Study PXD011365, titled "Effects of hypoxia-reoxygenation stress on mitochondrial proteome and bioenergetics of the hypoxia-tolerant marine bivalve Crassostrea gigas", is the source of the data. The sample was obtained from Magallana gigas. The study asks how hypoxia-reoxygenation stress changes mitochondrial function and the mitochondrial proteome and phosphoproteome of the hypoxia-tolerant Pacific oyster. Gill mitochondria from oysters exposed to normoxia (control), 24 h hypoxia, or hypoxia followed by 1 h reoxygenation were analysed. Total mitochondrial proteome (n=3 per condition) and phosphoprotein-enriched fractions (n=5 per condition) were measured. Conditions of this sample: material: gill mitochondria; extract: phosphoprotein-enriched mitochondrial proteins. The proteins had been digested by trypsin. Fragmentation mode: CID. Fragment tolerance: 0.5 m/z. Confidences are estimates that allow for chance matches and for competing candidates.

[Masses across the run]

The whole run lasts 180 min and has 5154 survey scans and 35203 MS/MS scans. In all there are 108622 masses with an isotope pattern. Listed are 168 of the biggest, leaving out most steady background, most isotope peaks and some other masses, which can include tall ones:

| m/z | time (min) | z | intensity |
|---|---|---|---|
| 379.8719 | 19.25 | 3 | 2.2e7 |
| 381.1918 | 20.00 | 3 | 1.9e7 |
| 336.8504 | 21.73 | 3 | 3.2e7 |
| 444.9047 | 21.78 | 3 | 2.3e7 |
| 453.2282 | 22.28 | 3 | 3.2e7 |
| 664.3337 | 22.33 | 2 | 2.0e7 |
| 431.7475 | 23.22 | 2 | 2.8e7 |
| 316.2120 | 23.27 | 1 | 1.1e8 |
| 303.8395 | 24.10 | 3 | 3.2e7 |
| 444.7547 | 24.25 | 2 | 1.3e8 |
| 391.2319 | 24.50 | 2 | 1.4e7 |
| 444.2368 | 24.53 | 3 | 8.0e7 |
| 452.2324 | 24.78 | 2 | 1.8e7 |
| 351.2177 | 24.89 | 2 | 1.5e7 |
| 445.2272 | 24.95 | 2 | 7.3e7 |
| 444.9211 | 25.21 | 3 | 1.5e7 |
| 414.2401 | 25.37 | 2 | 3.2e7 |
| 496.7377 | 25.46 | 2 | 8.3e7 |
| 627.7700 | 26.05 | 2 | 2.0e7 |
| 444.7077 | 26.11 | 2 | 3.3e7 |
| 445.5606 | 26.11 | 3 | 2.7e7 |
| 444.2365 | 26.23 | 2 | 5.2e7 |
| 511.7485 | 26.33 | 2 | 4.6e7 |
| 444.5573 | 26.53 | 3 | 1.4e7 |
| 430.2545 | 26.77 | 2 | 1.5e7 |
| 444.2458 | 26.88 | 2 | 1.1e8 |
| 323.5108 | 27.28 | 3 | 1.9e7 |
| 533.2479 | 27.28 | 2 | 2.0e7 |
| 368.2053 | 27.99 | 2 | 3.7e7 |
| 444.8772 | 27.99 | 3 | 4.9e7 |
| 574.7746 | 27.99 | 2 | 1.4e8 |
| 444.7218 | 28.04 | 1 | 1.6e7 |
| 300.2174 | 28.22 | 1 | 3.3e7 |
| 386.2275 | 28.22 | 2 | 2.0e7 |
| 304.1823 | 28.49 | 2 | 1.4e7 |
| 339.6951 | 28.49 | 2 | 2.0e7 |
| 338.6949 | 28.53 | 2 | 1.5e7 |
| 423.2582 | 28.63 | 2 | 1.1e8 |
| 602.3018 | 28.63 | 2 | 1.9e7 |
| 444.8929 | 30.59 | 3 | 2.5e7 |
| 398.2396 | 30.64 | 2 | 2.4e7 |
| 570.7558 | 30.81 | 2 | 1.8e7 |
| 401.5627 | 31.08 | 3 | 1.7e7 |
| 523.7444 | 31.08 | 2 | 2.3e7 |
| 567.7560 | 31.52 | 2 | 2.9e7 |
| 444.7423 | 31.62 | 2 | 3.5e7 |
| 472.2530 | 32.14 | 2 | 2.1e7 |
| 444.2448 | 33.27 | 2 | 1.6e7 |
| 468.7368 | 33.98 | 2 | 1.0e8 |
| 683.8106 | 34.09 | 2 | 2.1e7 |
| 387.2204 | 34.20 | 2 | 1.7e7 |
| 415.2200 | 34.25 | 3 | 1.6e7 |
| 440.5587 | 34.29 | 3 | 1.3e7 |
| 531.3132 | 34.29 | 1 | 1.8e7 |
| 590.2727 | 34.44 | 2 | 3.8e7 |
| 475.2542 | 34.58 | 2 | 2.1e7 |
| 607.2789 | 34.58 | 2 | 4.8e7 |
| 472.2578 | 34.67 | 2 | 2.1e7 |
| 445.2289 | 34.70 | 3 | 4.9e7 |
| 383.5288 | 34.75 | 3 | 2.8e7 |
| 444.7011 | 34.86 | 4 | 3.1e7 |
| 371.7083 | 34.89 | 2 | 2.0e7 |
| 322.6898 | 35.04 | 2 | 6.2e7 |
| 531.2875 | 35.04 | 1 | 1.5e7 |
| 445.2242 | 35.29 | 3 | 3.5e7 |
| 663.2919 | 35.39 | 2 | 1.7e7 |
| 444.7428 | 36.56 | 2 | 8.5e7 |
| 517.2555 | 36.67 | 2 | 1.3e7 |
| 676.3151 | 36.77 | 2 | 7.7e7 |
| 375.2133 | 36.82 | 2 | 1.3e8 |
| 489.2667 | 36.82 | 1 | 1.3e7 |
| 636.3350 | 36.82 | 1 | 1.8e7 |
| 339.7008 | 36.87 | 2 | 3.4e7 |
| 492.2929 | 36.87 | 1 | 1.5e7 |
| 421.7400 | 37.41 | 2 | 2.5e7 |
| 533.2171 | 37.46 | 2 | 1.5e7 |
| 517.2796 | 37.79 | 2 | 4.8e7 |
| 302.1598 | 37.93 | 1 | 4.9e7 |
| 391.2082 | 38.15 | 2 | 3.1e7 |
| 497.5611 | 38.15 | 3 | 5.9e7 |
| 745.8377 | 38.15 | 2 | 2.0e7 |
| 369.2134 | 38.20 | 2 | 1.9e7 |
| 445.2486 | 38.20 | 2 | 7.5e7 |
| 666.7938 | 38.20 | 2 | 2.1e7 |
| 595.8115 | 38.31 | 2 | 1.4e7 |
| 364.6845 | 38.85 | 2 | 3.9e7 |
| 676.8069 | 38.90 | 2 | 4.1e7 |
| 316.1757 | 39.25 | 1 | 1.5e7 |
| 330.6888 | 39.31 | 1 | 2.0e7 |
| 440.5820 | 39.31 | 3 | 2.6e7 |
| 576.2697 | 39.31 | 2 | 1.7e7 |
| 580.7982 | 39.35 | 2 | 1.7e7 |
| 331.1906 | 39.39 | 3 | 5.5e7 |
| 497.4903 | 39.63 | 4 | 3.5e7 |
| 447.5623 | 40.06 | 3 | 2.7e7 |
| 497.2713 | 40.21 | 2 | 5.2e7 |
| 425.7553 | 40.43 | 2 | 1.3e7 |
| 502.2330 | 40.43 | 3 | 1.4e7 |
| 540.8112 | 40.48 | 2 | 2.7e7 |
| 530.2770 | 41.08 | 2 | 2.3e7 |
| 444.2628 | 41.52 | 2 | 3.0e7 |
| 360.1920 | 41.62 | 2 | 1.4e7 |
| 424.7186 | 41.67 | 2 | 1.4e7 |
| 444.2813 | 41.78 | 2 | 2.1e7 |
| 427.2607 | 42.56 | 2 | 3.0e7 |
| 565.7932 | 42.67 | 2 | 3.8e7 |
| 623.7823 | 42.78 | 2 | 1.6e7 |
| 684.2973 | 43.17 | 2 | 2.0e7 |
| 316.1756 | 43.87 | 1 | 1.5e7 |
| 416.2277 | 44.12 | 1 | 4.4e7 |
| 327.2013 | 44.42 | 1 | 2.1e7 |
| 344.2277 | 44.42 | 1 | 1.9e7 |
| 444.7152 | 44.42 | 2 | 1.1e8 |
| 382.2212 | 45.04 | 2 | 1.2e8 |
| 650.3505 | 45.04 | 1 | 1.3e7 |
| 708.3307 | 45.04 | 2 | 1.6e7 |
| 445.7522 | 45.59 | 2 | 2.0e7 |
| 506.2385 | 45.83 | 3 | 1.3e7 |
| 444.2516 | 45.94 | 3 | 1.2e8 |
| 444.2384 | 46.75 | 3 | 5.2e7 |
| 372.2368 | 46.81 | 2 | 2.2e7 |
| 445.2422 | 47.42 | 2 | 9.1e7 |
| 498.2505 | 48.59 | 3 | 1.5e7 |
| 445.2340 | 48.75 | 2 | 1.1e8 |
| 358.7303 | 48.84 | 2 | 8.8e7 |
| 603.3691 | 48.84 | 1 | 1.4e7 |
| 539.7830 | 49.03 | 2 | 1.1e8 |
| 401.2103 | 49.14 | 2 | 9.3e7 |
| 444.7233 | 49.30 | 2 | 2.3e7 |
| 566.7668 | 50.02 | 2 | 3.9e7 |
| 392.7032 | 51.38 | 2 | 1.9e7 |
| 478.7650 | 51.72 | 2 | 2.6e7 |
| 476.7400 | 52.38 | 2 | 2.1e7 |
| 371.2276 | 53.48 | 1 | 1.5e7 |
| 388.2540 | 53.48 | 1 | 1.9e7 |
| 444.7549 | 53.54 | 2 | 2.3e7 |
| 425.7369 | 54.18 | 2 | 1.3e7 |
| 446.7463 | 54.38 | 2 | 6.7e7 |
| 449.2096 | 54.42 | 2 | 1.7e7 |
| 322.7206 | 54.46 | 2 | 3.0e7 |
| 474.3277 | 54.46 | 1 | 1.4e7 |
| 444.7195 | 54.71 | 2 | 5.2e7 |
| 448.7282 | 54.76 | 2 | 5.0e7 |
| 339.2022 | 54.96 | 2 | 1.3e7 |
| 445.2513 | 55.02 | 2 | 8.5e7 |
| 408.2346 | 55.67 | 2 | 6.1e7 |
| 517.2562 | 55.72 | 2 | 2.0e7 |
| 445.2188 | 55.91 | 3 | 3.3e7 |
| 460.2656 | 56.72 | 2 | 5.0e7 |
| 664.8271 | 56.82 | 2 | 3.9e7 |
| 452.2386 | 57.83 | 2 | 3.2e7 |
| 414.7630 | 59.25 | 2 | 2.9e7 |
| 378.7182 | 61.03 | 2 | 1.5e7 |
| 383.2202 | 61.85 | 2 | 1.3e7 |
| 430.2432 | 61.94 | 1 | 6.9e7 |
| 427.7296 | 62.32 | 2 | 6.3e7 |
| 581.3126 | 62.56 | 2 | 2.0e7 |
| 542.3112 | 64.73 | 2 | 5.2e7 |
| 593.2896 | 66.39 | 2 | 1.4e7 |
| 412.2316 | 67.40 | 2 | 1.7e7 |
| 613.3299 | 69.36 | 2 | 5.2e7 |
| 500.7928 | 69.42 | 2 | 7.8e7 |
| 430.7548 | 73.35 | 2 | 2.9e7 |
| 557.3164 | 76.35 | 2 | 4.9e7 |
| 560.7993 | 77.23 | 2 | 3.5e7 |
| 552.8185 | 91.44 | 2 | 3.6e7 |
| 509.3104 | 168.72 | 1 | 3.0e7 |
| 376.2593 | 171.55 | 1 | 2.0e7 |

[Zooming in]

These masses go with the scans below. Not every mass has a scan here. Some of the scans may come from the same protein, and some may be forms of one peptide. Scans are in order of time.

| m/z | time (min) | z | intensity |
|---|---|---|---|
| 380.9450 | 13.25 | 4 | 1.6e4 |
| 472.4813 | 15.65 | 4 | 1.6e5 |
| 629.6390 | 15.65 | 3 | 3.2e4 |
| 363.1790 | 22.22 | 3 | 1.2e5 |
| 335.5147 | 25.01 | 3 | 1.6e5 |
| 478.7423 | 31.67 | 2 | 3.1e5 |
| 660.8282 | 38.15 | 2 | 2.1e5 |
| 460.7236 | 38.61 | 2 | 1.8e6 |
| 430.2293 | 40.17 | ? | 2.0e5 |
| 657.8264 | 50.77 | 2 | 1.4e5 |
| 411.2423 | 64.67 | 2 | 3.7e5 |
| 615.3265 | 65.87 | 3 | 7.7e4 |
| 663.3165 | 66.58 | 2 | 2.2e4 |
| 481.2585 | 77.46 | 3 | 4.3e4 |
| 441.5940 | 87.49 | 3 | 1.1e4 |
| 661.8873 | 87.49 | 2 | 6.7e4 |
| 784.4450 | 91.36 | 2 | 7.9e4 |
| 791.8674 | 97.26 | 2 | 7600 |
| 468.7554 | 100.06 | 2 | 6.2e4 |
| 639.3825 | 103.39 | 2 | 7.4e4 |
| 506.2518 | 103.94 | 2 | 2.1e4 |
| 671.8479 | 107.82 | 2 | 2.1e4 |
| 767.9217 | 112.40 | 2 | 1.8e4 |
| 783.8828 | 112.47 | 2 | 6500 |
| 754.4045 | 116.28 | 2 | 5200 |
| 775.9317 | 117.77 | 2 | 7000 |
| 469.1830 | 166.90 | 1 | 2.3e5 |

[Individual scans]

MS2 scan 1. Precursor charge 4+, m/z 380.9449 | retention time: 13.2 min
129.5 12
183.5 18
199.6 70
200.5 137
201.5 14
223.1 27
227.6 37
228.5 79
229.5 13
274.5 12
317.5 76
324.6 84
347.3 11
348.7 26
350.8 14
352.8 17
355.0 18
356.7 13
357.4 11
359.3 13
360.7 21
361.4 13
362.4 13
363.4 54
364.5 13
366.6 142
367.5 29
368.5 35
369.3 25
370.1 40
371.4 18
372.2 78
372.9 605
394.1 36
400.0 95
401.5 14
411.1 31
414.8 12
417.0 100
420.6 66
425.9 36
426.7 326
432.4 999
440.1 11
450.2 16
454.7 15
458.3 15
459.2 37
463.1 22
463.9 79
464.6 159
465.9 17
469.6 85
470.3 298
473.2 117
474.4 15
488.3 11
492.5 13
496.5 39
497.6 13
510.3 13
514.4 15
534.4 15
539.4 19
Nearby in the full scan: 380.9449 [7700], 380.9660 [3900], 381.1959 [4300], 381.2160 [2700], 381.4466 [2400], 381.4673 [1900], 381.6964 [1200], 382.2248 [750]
Marked peaks: none
Candidates, best first: unassigned

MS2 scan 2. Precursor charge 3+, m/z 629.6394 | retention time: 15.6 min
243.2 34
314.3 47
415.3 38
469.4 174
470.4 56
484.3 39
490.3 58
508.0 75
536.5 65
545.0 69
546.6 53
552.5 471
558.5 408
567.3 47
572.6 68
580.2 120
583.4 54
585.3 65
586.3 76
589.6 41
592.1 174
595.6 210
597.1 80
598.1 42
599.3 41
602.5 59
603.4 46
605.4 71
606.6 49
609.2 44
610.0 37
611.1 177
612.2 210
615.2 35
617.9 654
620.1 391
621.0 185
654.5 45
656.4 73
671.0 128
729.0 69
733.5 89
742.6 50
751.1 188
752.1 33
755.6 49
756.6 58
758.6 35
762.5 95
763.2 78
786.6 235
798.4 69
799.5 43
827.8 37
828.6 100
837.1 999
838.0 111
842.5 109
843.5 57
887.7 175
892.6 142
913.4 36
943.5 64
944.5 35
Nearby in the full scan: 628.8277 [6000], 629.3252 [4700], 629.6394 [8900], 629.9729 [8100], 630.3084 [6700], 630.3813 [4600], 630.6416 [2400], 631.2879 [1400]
Marked peaks: y4 (490.3), y5 (605.4), y6 (733.5), y9++ (545.0), y10++ (602.5), y11++ (671.0), y12++ (751.1), y13++ (786.6), y14++ (837.1), y14+++ (558.5), y15++ (887.7), y15+++ (592.1), b8 (913.4)
Candidates, best first:
1. LTTAC(cam)HDNLQQDTNKK [confident]
From: Elongation factor Ts, mitochondrial (A0A8W8KPA0, Magallana gigas)

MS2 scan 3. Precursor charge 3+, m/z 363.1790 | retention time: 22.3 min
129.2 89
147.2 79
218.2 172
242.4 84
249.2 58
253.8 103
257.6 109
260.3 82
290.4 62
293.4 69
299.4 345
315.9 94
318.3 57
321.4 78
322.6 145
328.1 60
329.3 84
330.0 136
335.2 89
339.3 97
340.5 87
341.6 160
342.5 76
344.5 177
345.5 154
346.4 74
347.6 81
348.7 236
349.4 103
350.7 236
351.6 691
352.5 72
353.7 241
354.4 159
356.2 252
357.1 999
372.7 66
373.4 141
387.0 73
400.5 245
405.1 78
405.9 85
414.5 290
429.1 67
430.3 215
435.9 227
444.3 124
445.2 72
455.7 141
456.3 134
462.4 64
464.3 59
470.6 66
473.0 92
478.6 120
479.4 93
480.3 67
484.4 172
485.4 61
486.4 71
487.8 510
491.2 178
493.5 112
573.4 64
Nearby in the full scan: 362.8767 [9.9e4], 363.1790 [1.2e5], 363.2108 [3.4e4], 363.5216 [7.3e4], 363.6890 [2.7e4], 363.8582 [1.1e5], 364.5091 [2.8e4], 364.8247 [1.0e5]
Marked peaks: y1 (147.2), y2 (260.3), y4 (484.4), y5++ (299.4), y6++ (357.1), y7++ (400.5), y8++ (464.3), b4 (491.2), y4 isotope (485.4)
Candidates, best first:
1. C(cam)QSDLSHLK [probable]
From: ABC1 atypical kinase-like domain-containing protein (A0A8W8MYX9, Magallana gigas)

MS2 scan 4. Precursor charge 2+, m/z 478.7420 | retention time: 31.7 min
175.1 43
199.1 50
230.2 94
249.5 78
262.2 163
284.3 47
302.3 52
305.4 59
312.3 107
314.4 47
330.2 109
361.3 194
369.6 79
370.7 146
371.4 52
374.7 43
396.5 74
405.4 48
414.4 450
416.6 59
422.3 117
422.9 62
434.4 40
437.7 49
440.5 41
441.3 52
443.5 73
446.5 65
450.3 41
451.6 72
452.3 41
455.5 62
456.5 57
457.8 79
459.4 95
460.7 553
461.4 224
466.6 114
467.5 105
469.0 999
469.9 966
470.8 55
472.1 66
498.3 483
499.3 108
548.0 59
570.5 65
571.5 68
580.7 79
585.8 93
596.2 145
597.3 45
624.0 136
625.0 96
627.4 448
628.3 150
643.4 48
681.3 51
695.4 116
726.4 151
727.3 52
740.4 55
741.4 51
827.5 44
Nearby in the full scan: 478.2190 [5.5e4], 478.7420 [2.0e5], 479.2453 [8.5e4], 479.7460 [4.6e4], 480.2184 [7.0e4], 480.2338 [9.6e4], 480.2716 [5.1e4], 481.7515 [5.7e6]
Marked peaks: y1 (175.1), y2 (262.2), y3 (361.3), y4 (498.3), y5 (627.4), y6 (740.4), y6++ (370.7), y7 (827.5), y7++ (414.4), b3 (330.2), b5 (596.2), b6 (695.4), b2-H2O (199.1), b3-H2O (312.3), b4-H2O (441.3), a3 (302.3), y4 isotope (499.3), b5 isotope (597.3), y5 isotope (628.3)
Candidates, best first:
1. (ac)-SSLEHVSR [confident]
From: Succinate dehydrogenase assembly factor 3 (CGI_10003910, K1PRJ9, Magallana gigas)

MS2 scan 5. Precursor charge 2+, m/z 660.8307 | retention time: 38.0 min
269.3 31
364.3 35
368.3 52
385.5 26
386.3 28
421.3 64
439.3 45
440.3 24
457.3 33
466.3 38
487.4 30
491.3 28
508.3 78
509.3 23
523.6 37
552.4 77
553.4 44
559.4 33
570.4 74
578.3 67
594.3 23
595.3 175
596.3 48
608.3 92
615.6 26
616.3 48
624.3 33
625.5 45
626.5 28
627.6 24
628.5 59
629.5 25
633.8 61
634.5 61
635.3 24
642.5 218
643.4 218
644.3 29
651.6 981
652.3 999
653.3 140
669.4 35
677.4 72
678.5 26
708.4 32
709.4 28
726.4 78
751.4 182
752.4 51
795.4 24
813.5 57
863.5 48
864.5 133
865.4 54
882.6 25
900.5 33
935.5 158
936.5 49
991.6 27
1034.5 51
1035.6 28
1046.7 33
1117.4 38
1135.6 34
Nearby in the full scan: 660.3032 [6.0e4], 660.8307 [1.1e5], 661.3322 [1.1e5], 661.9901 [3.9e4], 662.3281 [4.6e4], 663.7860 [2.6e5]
Marked peaks: y3 (364.3), y4 (421.3), y5 (508.3), y6 (595.3), y7 (652.3), y8 (751.4), y9 (864.5), y10 (935.5), y11 (1034.5), y12 (1135.6), b4 (386.3), b5 (457.3), b6 (570.4), b7 (669.4), b8 (726.4), b9 (813.5), b10 (900.5), y5-NH3 (491.3), y6-NH3 (578.3), b4-H2O (368.3), b5-H2O (439.3), b6-H2O (552.4), b8-H2O (708.4), b9-H2O (795.4), b10-H2O (882.6), precursor-H2O++ (651.6), y5 isotope (509.3), y6 isotope (596.3), y7 isotope (653.3), y8 isotope (752.4), y9 isotope (865.4), y10 isotope (936.5), y11 isotope (1035.6)
Candidates, best first:
1. GQTVALVGSSGC(cam)GK [confident]
From: Multidrug resistance protein 1 (CGI_10017999, K1QDF1, Magallana gigas)

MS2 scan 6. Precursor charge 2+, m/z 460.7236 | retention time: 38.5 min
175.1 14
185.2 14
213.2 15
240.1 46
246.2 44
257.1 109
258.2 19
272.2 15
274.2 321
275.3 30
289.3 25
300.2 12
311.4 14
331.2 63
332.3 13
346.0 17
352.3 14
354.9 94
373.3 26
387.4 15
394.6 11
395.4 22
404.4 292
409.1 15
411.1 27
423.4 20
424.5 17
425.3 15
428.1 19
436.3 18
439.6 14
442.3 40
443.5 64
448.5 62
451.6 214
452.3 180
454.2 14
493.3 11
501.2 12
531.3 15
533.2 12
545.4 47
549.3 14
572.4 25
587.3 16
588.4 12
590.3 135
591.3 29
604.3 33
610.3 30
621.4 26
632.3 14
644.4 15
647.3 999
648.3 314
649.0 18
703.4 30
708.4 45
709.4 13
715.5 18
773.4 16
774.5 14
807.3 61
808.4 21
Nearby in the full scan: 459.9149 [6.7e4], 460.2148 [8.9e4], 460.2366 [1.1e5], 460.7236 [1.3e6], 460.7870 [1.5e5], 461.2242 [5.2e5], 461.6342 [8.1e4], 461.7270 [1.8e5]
Marked peaks: y2 (289.3), y5 (590.3), y6 (647.3), y7 (807.3), y7++ (404.4), b2 (274.2), b3 (331.2), y5-H2O (572.4), b2-NH3 (257.1), b4-NH3 (411.1), a2 (246.2), a6 (604.3), precursor-H2O++ (451.6), y5 isotope (591.3), y6 isotope (648.3), y7 isotope (808.4)
Candidates, best first:
1. IC(cam)GPGFNR [confident]
From: Large ribosomal subunit protein uL1 (A0A8W8MU73, Magallana gigas)

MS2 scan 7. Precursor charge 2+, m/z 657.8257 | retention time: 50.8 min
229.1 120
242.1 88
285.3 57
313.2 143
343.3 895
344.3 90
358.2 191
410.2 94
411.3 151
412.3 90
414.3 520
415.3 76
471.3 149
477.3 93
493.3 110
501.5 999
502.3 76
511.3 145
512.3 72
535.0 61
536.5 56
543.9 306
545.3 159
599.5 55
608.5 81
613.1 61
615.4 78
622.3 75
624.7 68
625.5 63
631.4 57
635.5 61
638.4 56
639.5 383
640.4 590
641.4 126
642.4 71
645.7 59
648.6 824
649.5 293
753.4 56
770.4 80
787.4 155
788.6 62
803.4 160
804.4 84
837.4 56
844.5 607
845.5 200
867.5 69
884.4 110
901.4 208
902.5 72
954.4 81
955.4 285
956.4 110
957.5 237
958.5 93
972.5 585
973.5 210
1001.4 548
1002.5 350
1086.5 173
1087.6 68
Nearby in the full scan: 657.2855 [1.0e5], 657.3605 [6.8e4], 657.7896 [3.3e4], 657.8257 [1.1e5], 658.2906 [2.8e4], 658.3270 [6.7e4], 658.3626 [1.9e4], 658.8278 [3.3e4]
Marked peaks: y3 (343.3), y4 (414.3), y5 (545.3), y7 (787.4), y8 (844.5), y9 (957.5), y10 (1086.5), y10++ (543.9), y11++ (608.5), b2 (229.1), b3 (358.2), b4 (471.3), b7 (770.4), b8 (901.4), b9 (972.5), y11-H2O++ (599.5), b5-NH3 (511.3), b6-H2O (638.4), b7-NH3 (753.4), b8-NH3 (884.4), b9-H2O (954.4), b9-NH3 (955.4), precursor-H2O++ (648.6), y4 isotope (415.3), y8 isotope (845.5), b8 isotope (902.5), b9-NH3 isotope (956.4), y9 isotope (958.5), b9 isotope (973.5), y10 isotope (1087.6)
Candidates, best first:
1. VEELGQNMAPAR [confident]
From: Ankyrin-2 (CGI_10019530, K1Q086, Magallana gigas)

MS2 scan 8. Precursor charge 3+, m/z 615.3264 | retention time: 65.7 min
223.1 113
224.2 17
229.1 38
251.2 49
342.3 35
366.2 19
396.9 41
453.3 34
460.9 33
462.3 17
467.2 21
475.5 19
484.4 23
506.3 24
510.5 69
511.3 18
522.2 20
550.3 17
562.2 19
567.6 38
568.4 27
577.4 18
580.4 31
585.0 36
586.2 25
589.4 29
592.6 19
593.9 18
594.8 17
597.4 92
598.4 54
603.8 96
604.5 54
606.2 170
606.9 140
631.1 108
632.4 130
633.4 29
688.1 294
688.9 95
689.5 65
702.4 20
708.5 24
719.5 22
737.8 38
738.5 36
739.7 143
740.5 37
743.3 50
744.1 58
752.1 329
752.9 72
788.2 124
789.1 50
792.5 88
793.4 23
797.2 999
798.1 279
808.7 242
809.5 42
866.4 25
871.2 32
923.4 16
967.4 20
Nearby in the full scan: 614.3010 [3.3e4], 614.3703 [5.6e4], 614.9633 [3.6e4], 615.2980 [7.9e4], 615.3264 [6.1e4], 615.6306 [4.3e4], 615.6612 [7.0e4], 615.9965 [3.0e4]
Marked peaks: none
Candidates, best first: none found

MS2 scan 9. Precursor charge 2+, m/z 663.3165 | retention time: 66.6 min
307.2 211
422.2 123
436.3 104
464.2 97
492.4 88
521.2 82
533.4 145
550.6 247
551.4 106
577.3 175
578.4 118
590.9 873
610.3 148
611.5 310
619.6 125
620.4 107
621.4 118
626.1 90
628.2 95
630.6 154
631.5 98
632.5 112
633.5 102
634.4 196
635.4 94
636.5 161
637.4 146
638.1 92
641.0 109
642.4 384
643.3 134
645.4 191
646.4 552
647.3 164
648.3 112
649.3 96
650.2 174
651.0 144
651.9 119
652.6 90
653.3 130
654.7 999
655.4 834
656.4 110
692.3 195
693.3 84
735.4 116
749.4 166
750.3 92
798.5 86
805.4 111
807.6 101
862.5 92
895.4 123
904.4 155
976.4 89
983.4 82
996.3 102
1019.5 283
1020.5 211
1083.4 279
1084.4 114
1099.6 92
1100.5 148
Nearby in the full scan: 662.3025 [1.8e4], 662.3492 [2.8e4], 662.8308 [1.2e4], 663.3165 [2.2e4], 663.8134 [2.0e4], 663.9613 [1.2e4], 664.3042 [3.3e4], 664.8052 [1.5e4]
Marked peaks: none
Candidates, best first: no confident match

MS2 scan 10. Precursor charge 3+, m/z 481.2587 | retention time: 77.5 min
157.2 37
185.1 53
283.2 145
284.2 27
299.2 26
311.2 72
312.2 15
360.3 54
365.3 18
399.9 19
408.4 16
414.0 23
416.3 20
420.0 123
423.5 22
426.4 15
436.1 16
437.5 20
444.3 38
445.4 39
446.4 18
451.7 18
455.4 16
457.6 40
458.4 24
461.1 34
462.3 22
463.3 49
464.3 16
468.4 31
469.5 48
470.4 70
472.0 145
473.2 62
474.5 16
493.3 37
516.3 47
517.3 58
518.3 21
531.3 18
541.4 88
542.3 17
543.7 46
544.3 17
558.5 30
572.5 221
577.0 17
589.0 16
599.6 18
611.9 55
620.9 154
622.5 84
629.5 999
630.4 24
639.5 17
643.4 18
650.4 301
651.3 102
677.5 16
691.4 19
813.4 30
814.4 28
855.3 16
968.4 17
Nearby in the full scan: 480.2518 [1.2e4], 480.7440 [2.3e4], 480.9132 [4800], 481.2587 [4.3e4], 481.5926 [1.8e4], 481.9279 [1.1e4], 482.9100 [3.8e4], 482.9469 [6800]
Marked peaks: y8++ (470.4), y9++ (543.7), y10++ (572.5), y11++ (629.5), b2 (185.1), b3 (299.2), a2 (157.2), y7++ or y11+++ (420.0)
Candidates, best first:
1. ALNGFTPLHIAC(cam)K [probable]
From: Ankyrin-2 (CGI_10019530, K1Q086, Magallana gigas)

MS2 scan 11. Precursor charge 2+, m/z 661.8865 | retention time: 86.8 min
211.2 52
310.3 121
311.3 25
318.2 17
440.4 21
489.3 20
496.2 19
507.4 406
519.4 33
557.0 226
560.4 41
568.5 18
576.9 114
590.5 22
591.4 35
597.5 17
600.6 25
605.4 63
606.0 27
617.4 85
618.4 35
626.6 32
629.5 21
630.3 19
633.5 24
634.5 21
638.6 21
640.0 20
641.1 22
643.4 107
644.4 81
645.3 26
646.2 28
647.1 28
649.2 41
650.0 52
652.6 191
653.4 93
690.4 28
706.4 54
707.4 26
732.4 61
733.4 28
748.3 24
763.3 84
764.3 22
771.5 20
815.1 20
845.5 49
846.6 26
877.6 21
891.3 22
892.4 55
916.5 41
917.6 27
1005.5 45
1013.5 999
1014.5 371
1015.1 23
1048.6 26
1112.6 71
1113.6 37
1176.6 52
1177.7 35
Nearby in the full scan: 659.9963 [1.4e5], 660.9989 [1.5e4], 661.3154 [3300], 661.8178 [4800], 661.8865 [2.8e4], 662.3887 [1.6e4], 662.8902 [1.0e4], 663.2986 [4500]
Marked peaks: y4 (489.3), y5 (617.4), y6 (732.4), y7 (845.5), y8 (916.5), y9 (1013.5), y9++ (507.4), y10 (1112.6), y10++ (557.0), y11++ (605.4), b2 (211.2), b3 (310.3), b6 (591.4), b7 (706.4), b10 (1048.6), b11 (1176.6), precursor-H2O++ (652.6), y5 isotope (618.4), b7 isotope (707.4), y6 isotope (733.4), y7 isotope (846.6), y9 isotope (1014.5), y10 isotope (1113.6), b11 isotope (1177.7)
Candidates, best first:
1. LPVPALDQTLQK [confident]
From: Carnitine O-acetyltransferase (A0A8W8L6K9, Magallana gigas)

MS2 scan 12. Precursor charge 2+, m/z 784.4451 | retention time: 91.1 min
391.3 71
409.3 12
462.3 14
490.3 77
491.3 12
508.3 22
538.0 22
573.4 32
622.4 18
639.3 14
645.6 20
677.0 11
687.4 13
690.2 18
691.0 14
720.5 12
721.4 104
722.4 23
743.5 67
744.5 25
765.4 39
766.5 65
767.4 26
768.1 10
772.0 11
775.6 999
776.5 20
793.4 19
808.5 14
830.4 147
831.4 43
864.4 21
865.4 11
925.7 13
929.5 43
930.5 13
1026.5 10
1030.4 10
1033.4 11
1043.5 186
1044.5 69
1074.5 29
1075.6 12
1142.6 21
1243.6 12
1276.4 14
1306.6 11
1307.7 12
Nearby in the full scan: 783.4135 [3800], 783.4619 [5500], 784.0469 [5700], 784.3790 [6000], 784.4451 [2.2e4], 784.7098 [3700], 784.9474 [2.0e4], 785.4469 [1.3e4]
Marked peaks: y3 (391.3), y4 (490.3), y7 (743.5), y8 (830.4), y9 (929.5), y10 (1043.5), y11 (1142.6), b5-NH3 (508.3), b7-NH3 (721.4), precursor-H2O++ (775.6), y4 isotope (491.3), b7-NH3 isotope (722.4), y7 isotope (744.5), y8 isotope (831.4), y9 isotope (930.5), y10 isotope (1044.5)
Candidates, best first:
1. QPVTVNVSPGVVFPK [confident]
From: Carnitine O-acetyltransferase (A0A8W8L6K9, Magallana gigas)

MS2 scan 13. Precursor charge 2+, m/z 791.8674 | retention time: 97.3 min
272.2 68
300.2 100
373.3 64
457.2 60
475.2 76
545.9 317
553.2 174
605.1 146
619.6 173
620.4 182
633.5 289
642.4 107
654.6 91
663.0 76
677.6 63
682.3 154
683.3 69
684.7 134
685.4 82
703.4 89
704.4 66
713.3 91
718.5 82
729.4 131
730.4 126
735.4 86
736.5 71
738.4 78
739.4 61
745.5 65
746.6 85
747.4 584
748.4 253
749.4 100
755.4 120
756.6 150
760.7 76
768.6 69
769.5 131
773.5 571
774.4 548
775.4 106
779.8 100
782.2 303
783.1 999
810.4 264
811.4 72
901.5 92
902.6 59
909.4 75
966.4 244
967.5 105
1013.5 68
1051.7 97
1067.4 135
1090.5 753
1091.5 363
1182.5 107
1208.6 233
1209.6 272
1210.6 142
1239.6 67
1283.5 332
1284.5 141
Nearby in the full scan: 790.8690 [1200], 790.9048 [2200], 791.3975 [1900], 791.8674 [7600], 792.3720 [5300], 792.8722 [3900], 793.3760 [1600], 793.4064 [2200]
Marked peaks: y4 (553.2), y5 (682.3), y6 (810.4), y7 (909.4), y8 (966.4), y9 (1067.4), y10 (1182.5), y11 (1283.5), y11++ (642.4), y12++ (735.4), b2 (300.2), b7 (773.5), b8 (901.5), b7-H2O (755.4), b9-NH3 (1013.5), a2 (272.2), a3 (373.3), a7 (745.5), precursor-H2O++ (783.1), y5 isotope (683.3), y6 isotope (811.4), b8 isotope (902.6), y8 isotope (967.5), y11 isotope (1284.5)
Candidates, best first:
1. LWTDTGVQEC(pam)FGR [likely]
From: Guanine nucleotide-binding protein G(O) subunit alpha (CGI_10014759, K1R2S6, Magallana gigas), if the peptide is right

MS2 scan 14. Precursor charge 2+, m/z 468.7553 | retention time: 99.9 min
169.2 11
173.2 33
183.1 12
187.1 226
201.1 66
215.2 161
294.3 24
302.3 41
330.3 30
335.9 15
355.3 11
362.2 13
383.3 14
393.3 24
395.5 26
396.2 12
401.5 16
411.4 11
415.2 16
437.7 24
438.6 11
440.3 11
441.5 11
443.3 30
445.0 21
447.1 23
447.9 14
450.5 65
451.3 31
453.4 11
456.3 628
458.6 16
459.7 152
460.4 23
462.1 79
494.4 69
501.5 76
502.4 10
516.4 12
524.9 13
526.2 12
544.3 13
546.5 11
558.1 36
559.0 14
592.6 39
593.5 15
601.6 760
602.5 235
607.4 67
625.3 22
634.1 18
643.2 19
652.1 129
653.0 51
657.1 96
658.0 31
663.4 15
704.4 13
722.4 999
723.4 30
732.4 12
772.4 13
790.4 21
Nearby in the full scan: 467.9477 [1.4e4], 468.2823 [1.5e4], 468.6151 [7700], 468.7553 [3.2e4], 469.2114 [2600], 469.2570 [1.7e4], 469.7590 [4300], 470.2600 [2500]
Marked peaks: y2 (294.3), y3 (393.3), y4 (494.4), y5 (607.4), y6 (722.4), b2 (215.2), b3 (330.3), b4 (443.3), b7 (790.4), b6-H2O (625.3), a2 (187.1), a3 (302.3), precursor-H2O++ (459.7), y6 isotope (723.4)
Candidates, best first:
1. DVDLTVFK [confident]
From: Carnitine O-acetyltransferase (A0A8W8L6K9, Magallana gigas)

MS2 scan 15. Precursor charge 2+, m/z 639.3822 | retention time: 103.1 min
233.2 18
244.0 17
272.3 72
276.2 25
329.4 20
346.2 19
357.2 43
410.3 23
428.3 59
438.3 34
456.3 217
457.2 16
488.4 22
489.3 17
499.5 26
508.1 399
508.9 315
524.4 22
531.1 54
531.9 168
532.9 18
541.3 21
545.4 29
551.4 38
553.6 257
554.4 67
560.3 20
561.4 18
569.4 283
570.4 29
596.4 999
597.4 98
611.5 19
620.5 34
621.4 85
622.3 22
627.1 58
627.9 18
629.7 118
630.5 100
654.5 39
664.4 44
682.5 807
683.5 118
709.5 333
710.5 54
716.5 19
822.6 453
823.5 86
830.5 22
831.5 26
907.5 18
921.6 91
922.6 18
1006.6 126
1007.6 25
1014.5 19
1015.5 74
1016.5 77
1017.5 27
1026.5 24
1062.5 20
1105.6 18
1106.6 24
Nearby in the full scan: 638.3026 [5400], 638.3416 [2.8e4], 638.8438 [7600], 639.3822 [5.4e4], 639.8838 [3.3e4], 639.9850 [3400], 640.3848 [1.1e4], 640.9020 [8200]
Marked peaks: y2 (272.3), y5 (499.5), y6 (596.4), y7 (709.5), y8 (822.6), y9 (921.6), b4 (357.2), b5 (456.3), b6 (569.4), b7 (682.5), b10 (907.5), b11 (1006.6), y4-H2O (410.3), b5-H2O (438.3), b6-H2O (551.4), b7-H2O (664.4), a4 (329.4), a7 (654.5), b5 isotope (457.2), b6 isotope (570.4), y6 isotope (597.4), b7 isotope (683.5), y7 isotope (710.5), y8 isotope (823.5), y9 isotope (922.6), b11 isotope (1007.6)
Candidates, best first:
1. GADLVLIPAGVPR [confident]
From: Malate dehydrogenase, mitochondrial (A0A8W8K8K1, Magallana gigas)

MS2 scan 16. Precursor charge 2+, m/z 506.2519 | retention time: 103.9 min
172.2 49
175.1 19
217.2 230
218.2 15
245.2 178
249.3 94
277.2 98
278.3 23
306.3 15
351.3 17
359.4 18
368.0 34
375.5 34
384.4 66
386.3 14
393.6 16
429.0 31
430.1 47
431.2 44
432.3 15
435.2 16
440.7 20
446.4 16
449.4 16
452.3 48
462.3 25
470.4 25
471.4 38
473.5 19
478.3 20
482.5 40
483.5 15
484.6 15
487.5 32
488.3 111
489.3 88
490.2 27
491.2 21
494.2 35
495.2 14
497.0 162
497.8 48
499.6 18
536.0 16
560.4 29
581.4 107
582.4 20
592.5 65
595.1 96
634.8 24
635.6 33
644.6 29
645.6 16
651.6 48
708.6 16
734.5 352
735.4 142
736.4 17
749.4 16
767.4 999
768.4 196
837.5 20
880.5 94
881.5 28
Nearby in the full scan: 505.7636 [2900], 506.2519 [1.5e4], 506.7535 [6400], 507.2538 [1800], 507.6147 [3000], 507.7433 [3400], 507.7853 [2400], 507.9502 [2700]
Marked peaks: y4 (452.3), y5 (581.4), y6 (767.4), y6++ (384.4), y7 (880.5), b2 (245.2), b4 (560.4), a2 (217.2), y5 isotope (582.4), y6 isotope (768.4), y7 isotope (881.5)
Candidates, best first:
1. MLWETFGK [confident]
From: Glutathione S-transferase omega (A0A8W8K0E5, Magallana gigas)

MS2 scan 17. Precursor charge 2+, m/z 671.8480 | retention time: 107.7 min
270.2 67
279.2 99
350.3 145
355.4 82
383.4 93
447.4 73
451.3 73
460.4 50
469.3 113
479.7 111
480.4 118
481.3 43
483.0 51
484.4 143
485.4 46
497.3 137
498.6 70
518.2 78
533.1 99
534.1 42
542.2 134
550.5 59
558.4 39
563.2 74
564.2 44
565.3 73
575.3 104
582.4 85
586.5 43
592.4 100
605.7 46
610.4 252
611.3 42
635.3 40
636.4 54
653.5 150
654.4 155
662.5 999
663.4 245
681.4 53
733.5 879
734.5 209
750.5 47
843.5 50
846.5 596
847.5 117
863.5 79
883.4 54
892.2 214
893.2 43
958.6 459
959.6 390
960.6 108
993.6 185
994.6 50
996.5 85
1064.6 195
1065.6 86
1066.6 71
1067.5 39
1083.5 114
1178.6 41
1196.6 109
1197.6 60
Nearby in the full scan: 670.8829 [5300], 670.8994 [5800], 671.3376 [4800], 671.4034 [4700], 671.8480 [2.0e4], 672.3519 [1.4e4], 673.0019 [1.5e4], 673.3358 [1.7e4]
Marked peaks: y4 (460.4), y5 (575.3), y6 (662.5), y7 (733.5), y8 (846.5), y9 (993.6), y10 (1064.6), y10++ (533.1), b2 (279.2), b3 (350.3), b4 (497.3), b5 (610.4), b6 (681.4), b8 (883.4), b10 (1083.5), b11 (1196.6), y3-H2O (355.4), y5-NH3 (558.4), b5-H2O (592.4), b7-H2O (750.5), b11-H2O (1178.6), a4 (469.3), a5 (582.4), b5 isotope (611.3), y6 isotope (663.4), y7 isotope (734.5), y8 isotope (847.5), y9 isotope (994.6), y10 isotope (1065.6), b11 isotope (1197.6)
Candidates, best first:
1. YDAFLASDSLIK [confident]
From: Large ribosomal subunit protein uL1 (A0A8W8MU73, Magallana gigas)

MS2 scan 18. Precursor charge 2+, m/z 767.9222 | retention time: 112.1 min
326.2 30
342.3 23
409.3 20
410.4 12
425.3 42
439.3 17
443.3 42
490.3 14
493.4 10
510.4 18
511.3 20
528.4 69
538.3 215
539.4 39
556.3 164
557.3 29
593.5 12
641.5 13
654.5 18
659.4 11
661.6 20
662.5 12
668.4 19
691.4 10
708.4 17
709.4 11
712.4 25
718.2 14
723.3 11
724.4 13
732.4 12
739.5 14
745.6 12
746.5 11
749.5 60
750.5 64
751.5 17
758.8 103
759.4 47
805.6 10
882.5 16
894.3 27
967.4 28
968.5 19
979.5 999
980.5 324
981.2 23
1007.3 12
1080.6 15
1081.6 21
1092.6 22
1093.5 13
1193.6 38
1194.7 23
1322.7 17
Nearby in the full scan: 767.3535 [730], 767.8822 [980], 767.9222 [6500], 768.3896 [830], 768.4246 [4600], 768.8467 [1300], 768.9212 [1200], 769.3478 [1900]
Marked peaks: y6 (712.4), y9 (979.5), y10 (1092.6), y11 (1193.6), b3 (342.3), b4 (443.3), b5 (556.3), b4-H2O (425.3), b5-H2O (538.3), a5 (528.4), precursor-H2O++ (758.8), b5 isotope (557.3), y9 isotope (980.5), y10 isotope (1093.5), y11 isotope (1194.7)
Candidates, best first:
1. VLETIPGIDIYSSK [confident]
From: Multidrug resistance protein 1 (CGI_10017999, K1QDF1, Magallana gigas)

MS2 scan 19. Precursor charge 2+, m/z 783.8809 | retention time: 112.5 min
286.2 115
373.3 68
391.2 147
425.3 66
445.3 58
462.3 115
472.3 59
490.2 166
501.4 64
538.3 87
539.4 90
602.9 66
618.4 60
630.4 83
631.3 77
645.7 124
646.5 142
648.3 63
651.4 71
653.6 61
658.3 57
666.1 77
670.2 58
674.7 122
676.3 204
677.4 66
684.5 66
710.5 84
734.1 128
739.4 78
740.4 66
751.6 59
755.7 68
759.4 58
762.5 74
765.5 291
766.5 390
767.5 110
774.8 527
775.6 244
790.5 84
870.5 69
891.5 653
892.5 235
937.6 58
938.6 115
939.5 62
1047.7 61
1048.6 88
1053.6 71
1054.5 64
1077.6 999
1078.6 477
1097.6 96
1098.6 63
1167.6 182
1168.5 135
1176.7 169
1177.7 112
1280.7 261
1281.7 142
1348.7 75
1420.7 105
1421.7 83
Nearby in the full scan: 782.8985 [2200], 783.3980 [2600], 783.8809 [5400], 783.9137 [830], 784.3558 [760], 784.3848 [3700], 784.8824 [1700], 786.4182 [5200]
Marked peaks: y3 (373.3), y4 (501.4), y5 (630.4), y6 (790.5), y7 (891.5), y8 (1077.6), y8++ (539.4), y9 (1176.7), y10++ (646.5), y11 (1348.7), y12++ (710.5), b4 (391.2), b5 (490.2), b6 (676.3), b8 (937.6), b12 (1420.7), b5-H2O (472.3), b6-H2O (658.3), b7-H2O (759.4), a5 (462.3), a6 (648.3), precursor-H2O++ (774.8), b6 isotope (677.4), y7 isotope (892.5), y8 isotope (1078.6), y9 isotope (1177.7), b12 isotope (1421.7)
Candidates, best first:
1. FAGDVWTC(cam)EQLLK [confident]
From: ABC1 atypical kinase-like domain-containing protein (A0A8W8MYX9, Magallana gigas)

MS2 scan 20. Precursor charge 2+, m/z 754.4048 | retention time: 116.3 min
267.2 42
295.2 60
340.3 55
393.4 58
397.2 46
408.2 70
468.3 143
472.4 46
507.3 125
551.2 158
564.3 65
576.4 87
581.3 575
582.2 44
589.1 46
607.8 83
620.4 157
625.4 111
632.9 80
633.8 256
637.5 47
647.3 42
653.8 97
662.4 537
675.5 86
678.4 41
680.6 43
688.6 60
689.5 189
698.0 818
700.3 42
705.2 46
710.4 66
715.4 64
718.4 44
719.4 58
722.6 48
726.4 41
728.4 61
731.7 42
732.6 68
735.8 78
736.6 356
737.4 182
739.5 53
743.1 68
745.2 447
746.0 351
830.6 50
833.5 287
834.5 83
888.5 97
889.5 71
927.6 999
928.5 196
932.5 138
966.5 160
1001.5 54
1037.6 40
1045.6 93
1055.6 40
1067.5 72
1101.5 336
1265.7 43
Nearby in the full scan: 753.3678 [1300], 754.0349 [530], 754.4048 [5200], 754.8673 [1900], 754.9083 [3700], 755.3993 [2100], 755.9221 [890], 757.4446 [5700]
Marked peaks: y3 (393.4), y4 (507.3), y5 (620.4), y7 (830.6), y8 (927.6), y9 (1055.6), y11++ (633.8), y12++ (662.4), y13++ (698.0), b6 (581.3), b7 (678.4), b9 (888.5), b10 (1001.5), y6-H2O (715.4), y9-H2O (1037.6), b6-NH3 (564.3), precursor-H2O++ (745.2), b6 isotope (582.2), b9 isotope (889.5), y8 isotope (928.5)
Candidates, best first:
1. (ac)-AAGPNQPPILNFAR [confident]
From: Deoxyuridine 5'-triphosphate nucleotidohydrolase (A0A8W8LXZ9, Magallana gigas)

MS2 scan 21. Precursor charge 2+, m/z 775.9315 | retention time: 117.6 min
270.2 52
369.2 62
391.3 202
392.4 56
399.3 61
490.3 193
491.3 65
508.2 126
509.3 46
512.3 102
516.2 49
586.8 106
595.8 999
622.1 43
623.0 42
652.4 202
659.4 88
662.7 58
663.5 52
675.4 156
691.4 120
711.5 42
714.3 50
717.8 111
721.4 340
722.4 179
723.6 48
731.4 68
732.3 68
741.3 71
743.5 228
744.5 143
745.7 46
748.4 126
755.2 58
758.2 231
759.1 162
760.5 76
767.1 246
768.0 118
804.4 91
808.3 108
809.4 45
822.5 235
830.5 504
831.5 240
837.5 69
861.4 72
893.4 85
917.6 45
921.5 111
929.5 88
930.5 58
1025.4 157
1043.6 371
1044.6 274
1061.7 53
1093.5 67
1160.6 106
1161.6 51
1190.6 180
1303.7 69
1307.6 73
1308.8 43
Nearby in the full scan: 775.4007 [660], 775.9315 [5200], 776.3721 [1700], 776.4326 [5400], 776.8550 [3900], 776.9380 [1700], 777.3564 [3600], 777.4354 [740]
Relative to scan 12, the neutral mass is about 17.03 Da lighter. Shared peaks include scan 12's y3, y7, y8, y9 and y10.
Marked peaks: y3 (391.3), y7 (743.5), y8 (830.5), y9 (929.5), y10 (1043.6), b5 (508.2), b7 (721.4), b8 (808.3), b11 (1061.7), b12 (1160.6), b13 (1307.6), y4 or b5-H2O (490.3), precursor-H2O++ (767.1), b5 isotope (509.3), b7 isotope (722.4), y7 isotope (744.5), b8 isotope (809.4), y8 isotope (831.5), y9 isotope (930.5), b12 isotope (1161.6), b13 isotope (1308.8)
Candidates, best first:
1. (pyro)-QPVTVNVSPGVVFPK [confident]
From: Carnitine O-acetyltransferase (A0A8W8L6K9, Magallana gigas)

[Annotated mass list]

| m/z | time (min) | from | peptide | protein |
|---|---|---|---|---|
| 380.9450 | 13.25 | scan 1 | unassigned | - |
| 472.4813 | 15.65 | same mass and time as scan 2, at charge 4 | LTTAC(cam)HDNLQQDTNKK | Elongation factor Ts, mitochondrial (A0A8W8KPA0) |
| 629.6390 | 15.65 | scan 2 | LTTAC(cam)HDNLQQDTNKK | Elongation factor Ts, mitochondrial (A0A8W8KPA0) |
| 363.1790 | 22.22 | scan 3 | C(cam)QSDLSHLK | ABC1 atypical kinase-like domain-containing protein (A0A8W8MYX9) |
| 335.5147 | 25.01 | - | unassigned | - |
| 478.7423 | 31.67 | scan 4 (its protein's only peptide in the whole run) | (ac)-SSLEHVSR | Succinate dehydrogenase assembly factor 3 (K1PRJ9) (rests on one peptide) |
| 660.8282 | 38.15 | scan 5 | GQTVALVGSSGC(cam)GK | Multidrug resistance protein 1 (K1QDF1) |
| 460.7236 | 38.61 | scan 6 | IC(cam)GPGFNR | Large ribosomal subunit protein uL1 (A0A8W8MU73) |
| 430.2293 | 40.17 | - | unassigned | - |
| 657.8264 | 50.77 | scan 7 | VEELGQNMAPAR | Ankyrin-2 (K1Q086) |
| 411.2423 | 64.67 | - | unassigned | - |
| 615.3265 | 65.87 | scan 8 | unassigned | - |
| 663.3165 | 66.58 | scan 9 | unassigned | - |
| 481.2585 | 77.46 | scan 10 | ALNGFTPLHIAC(cam)K | Ankyrin-2 (K1Q086) |
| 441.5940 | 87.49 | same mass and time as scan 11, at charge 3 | LPVPALDQTLQK | Carnitine O-acetyltransferase (A0A8W8L6K9) |
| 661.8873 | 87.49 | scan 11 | LPVPALDQTLQK | Carnitine O-acetyltransferase (A0A8W8L6K9) |
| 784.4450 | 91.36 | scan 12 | QPVTVNVSPGVVFPK | Carnitine O-acetyltransferase (A0A8W8L6K9) |
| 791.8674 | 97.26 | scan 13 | LWTDTGVQEC(pam)FGR (uncertain) | Guanine nucleotide-binding protein G(O) subunit alpha (K1R2S6), if the peptide is right |
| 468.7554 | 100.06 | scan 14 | DVDLTVFK | Carnitine O-acetyltransferase (A0A8W8L6K9) |
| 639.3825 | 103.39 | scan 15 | GADLVLIPAGVPR | Malate dehydrogenase, mitochondrial (A0A8W8K8K1) |
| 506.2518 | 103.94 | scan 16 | MLWETFGK | Glutathione S-transferase omega (A0A8W8K0E5) |
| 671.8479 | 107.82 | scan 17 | YDAFLASDSLIK | Large ribosomal subunit protein uL1 (A0A8W8MU73) |
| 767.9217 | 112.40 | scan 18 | VLETIPGIDIYSSK | Multidrug resistance protein 1 (K1QDF1) |
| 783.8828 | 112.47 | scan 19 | FAGDVWTC(cam)EQLLK | ABC1 atypical kinase-like domain-containing protein (A0A8W8MYX9) |
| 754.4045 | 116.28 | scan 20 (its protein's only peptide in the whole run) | (ac)-AAGPNQPPILNFAR | Deoxyuridine 5'-triphosphate nucleotidohydrolase (A0A8W8LXZ9) (rests on one peptide) |
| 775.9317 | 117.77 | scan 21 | (pyro)-QPVTVNVSPGVVFPK | Carnitine O-acetyltransferase (A0A8W8L6K9) |
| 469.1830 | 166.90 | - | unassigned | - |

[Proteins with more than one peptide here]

- Scans 3 and 19: 2 peptides of ABC1 atypical kinase-like domain-containing protein (A0A8W8MYX9, Magallana gigas). These scans cover residues 237-249 and 287-295 of its 645 residues.
- Scans 5 and 18: 2 peptides of Multidrug resistance protein 1 (CGI_10017999, K1QDF1, Magallana gigas). These scans cover residues 439-452 and 1030-1043 of its 1296 residues.
- Scans 6 and 17: 2 peptides of Large ribosomal subunit protein uL1 (A0A8W8MU73, Magallana gigas). These scans cover residues 106-117 and 122-129 of its 216 residues.
- Scans 7 and 10: 2 peptides of Ankyrin-2 (CGI_10019530, K1Q086, Magallana gigas). These scans cover residues 396-408 and 1961-1972 of its 2733 residues.
- Scans 11, 12, 14 and 21: 3 peptides of Carnitine O-acetyltransferase (A0A8W8L6K9, Magallana gigas). These scans cover residues 41-52, 113-127 and 408-415 of its 628 residues.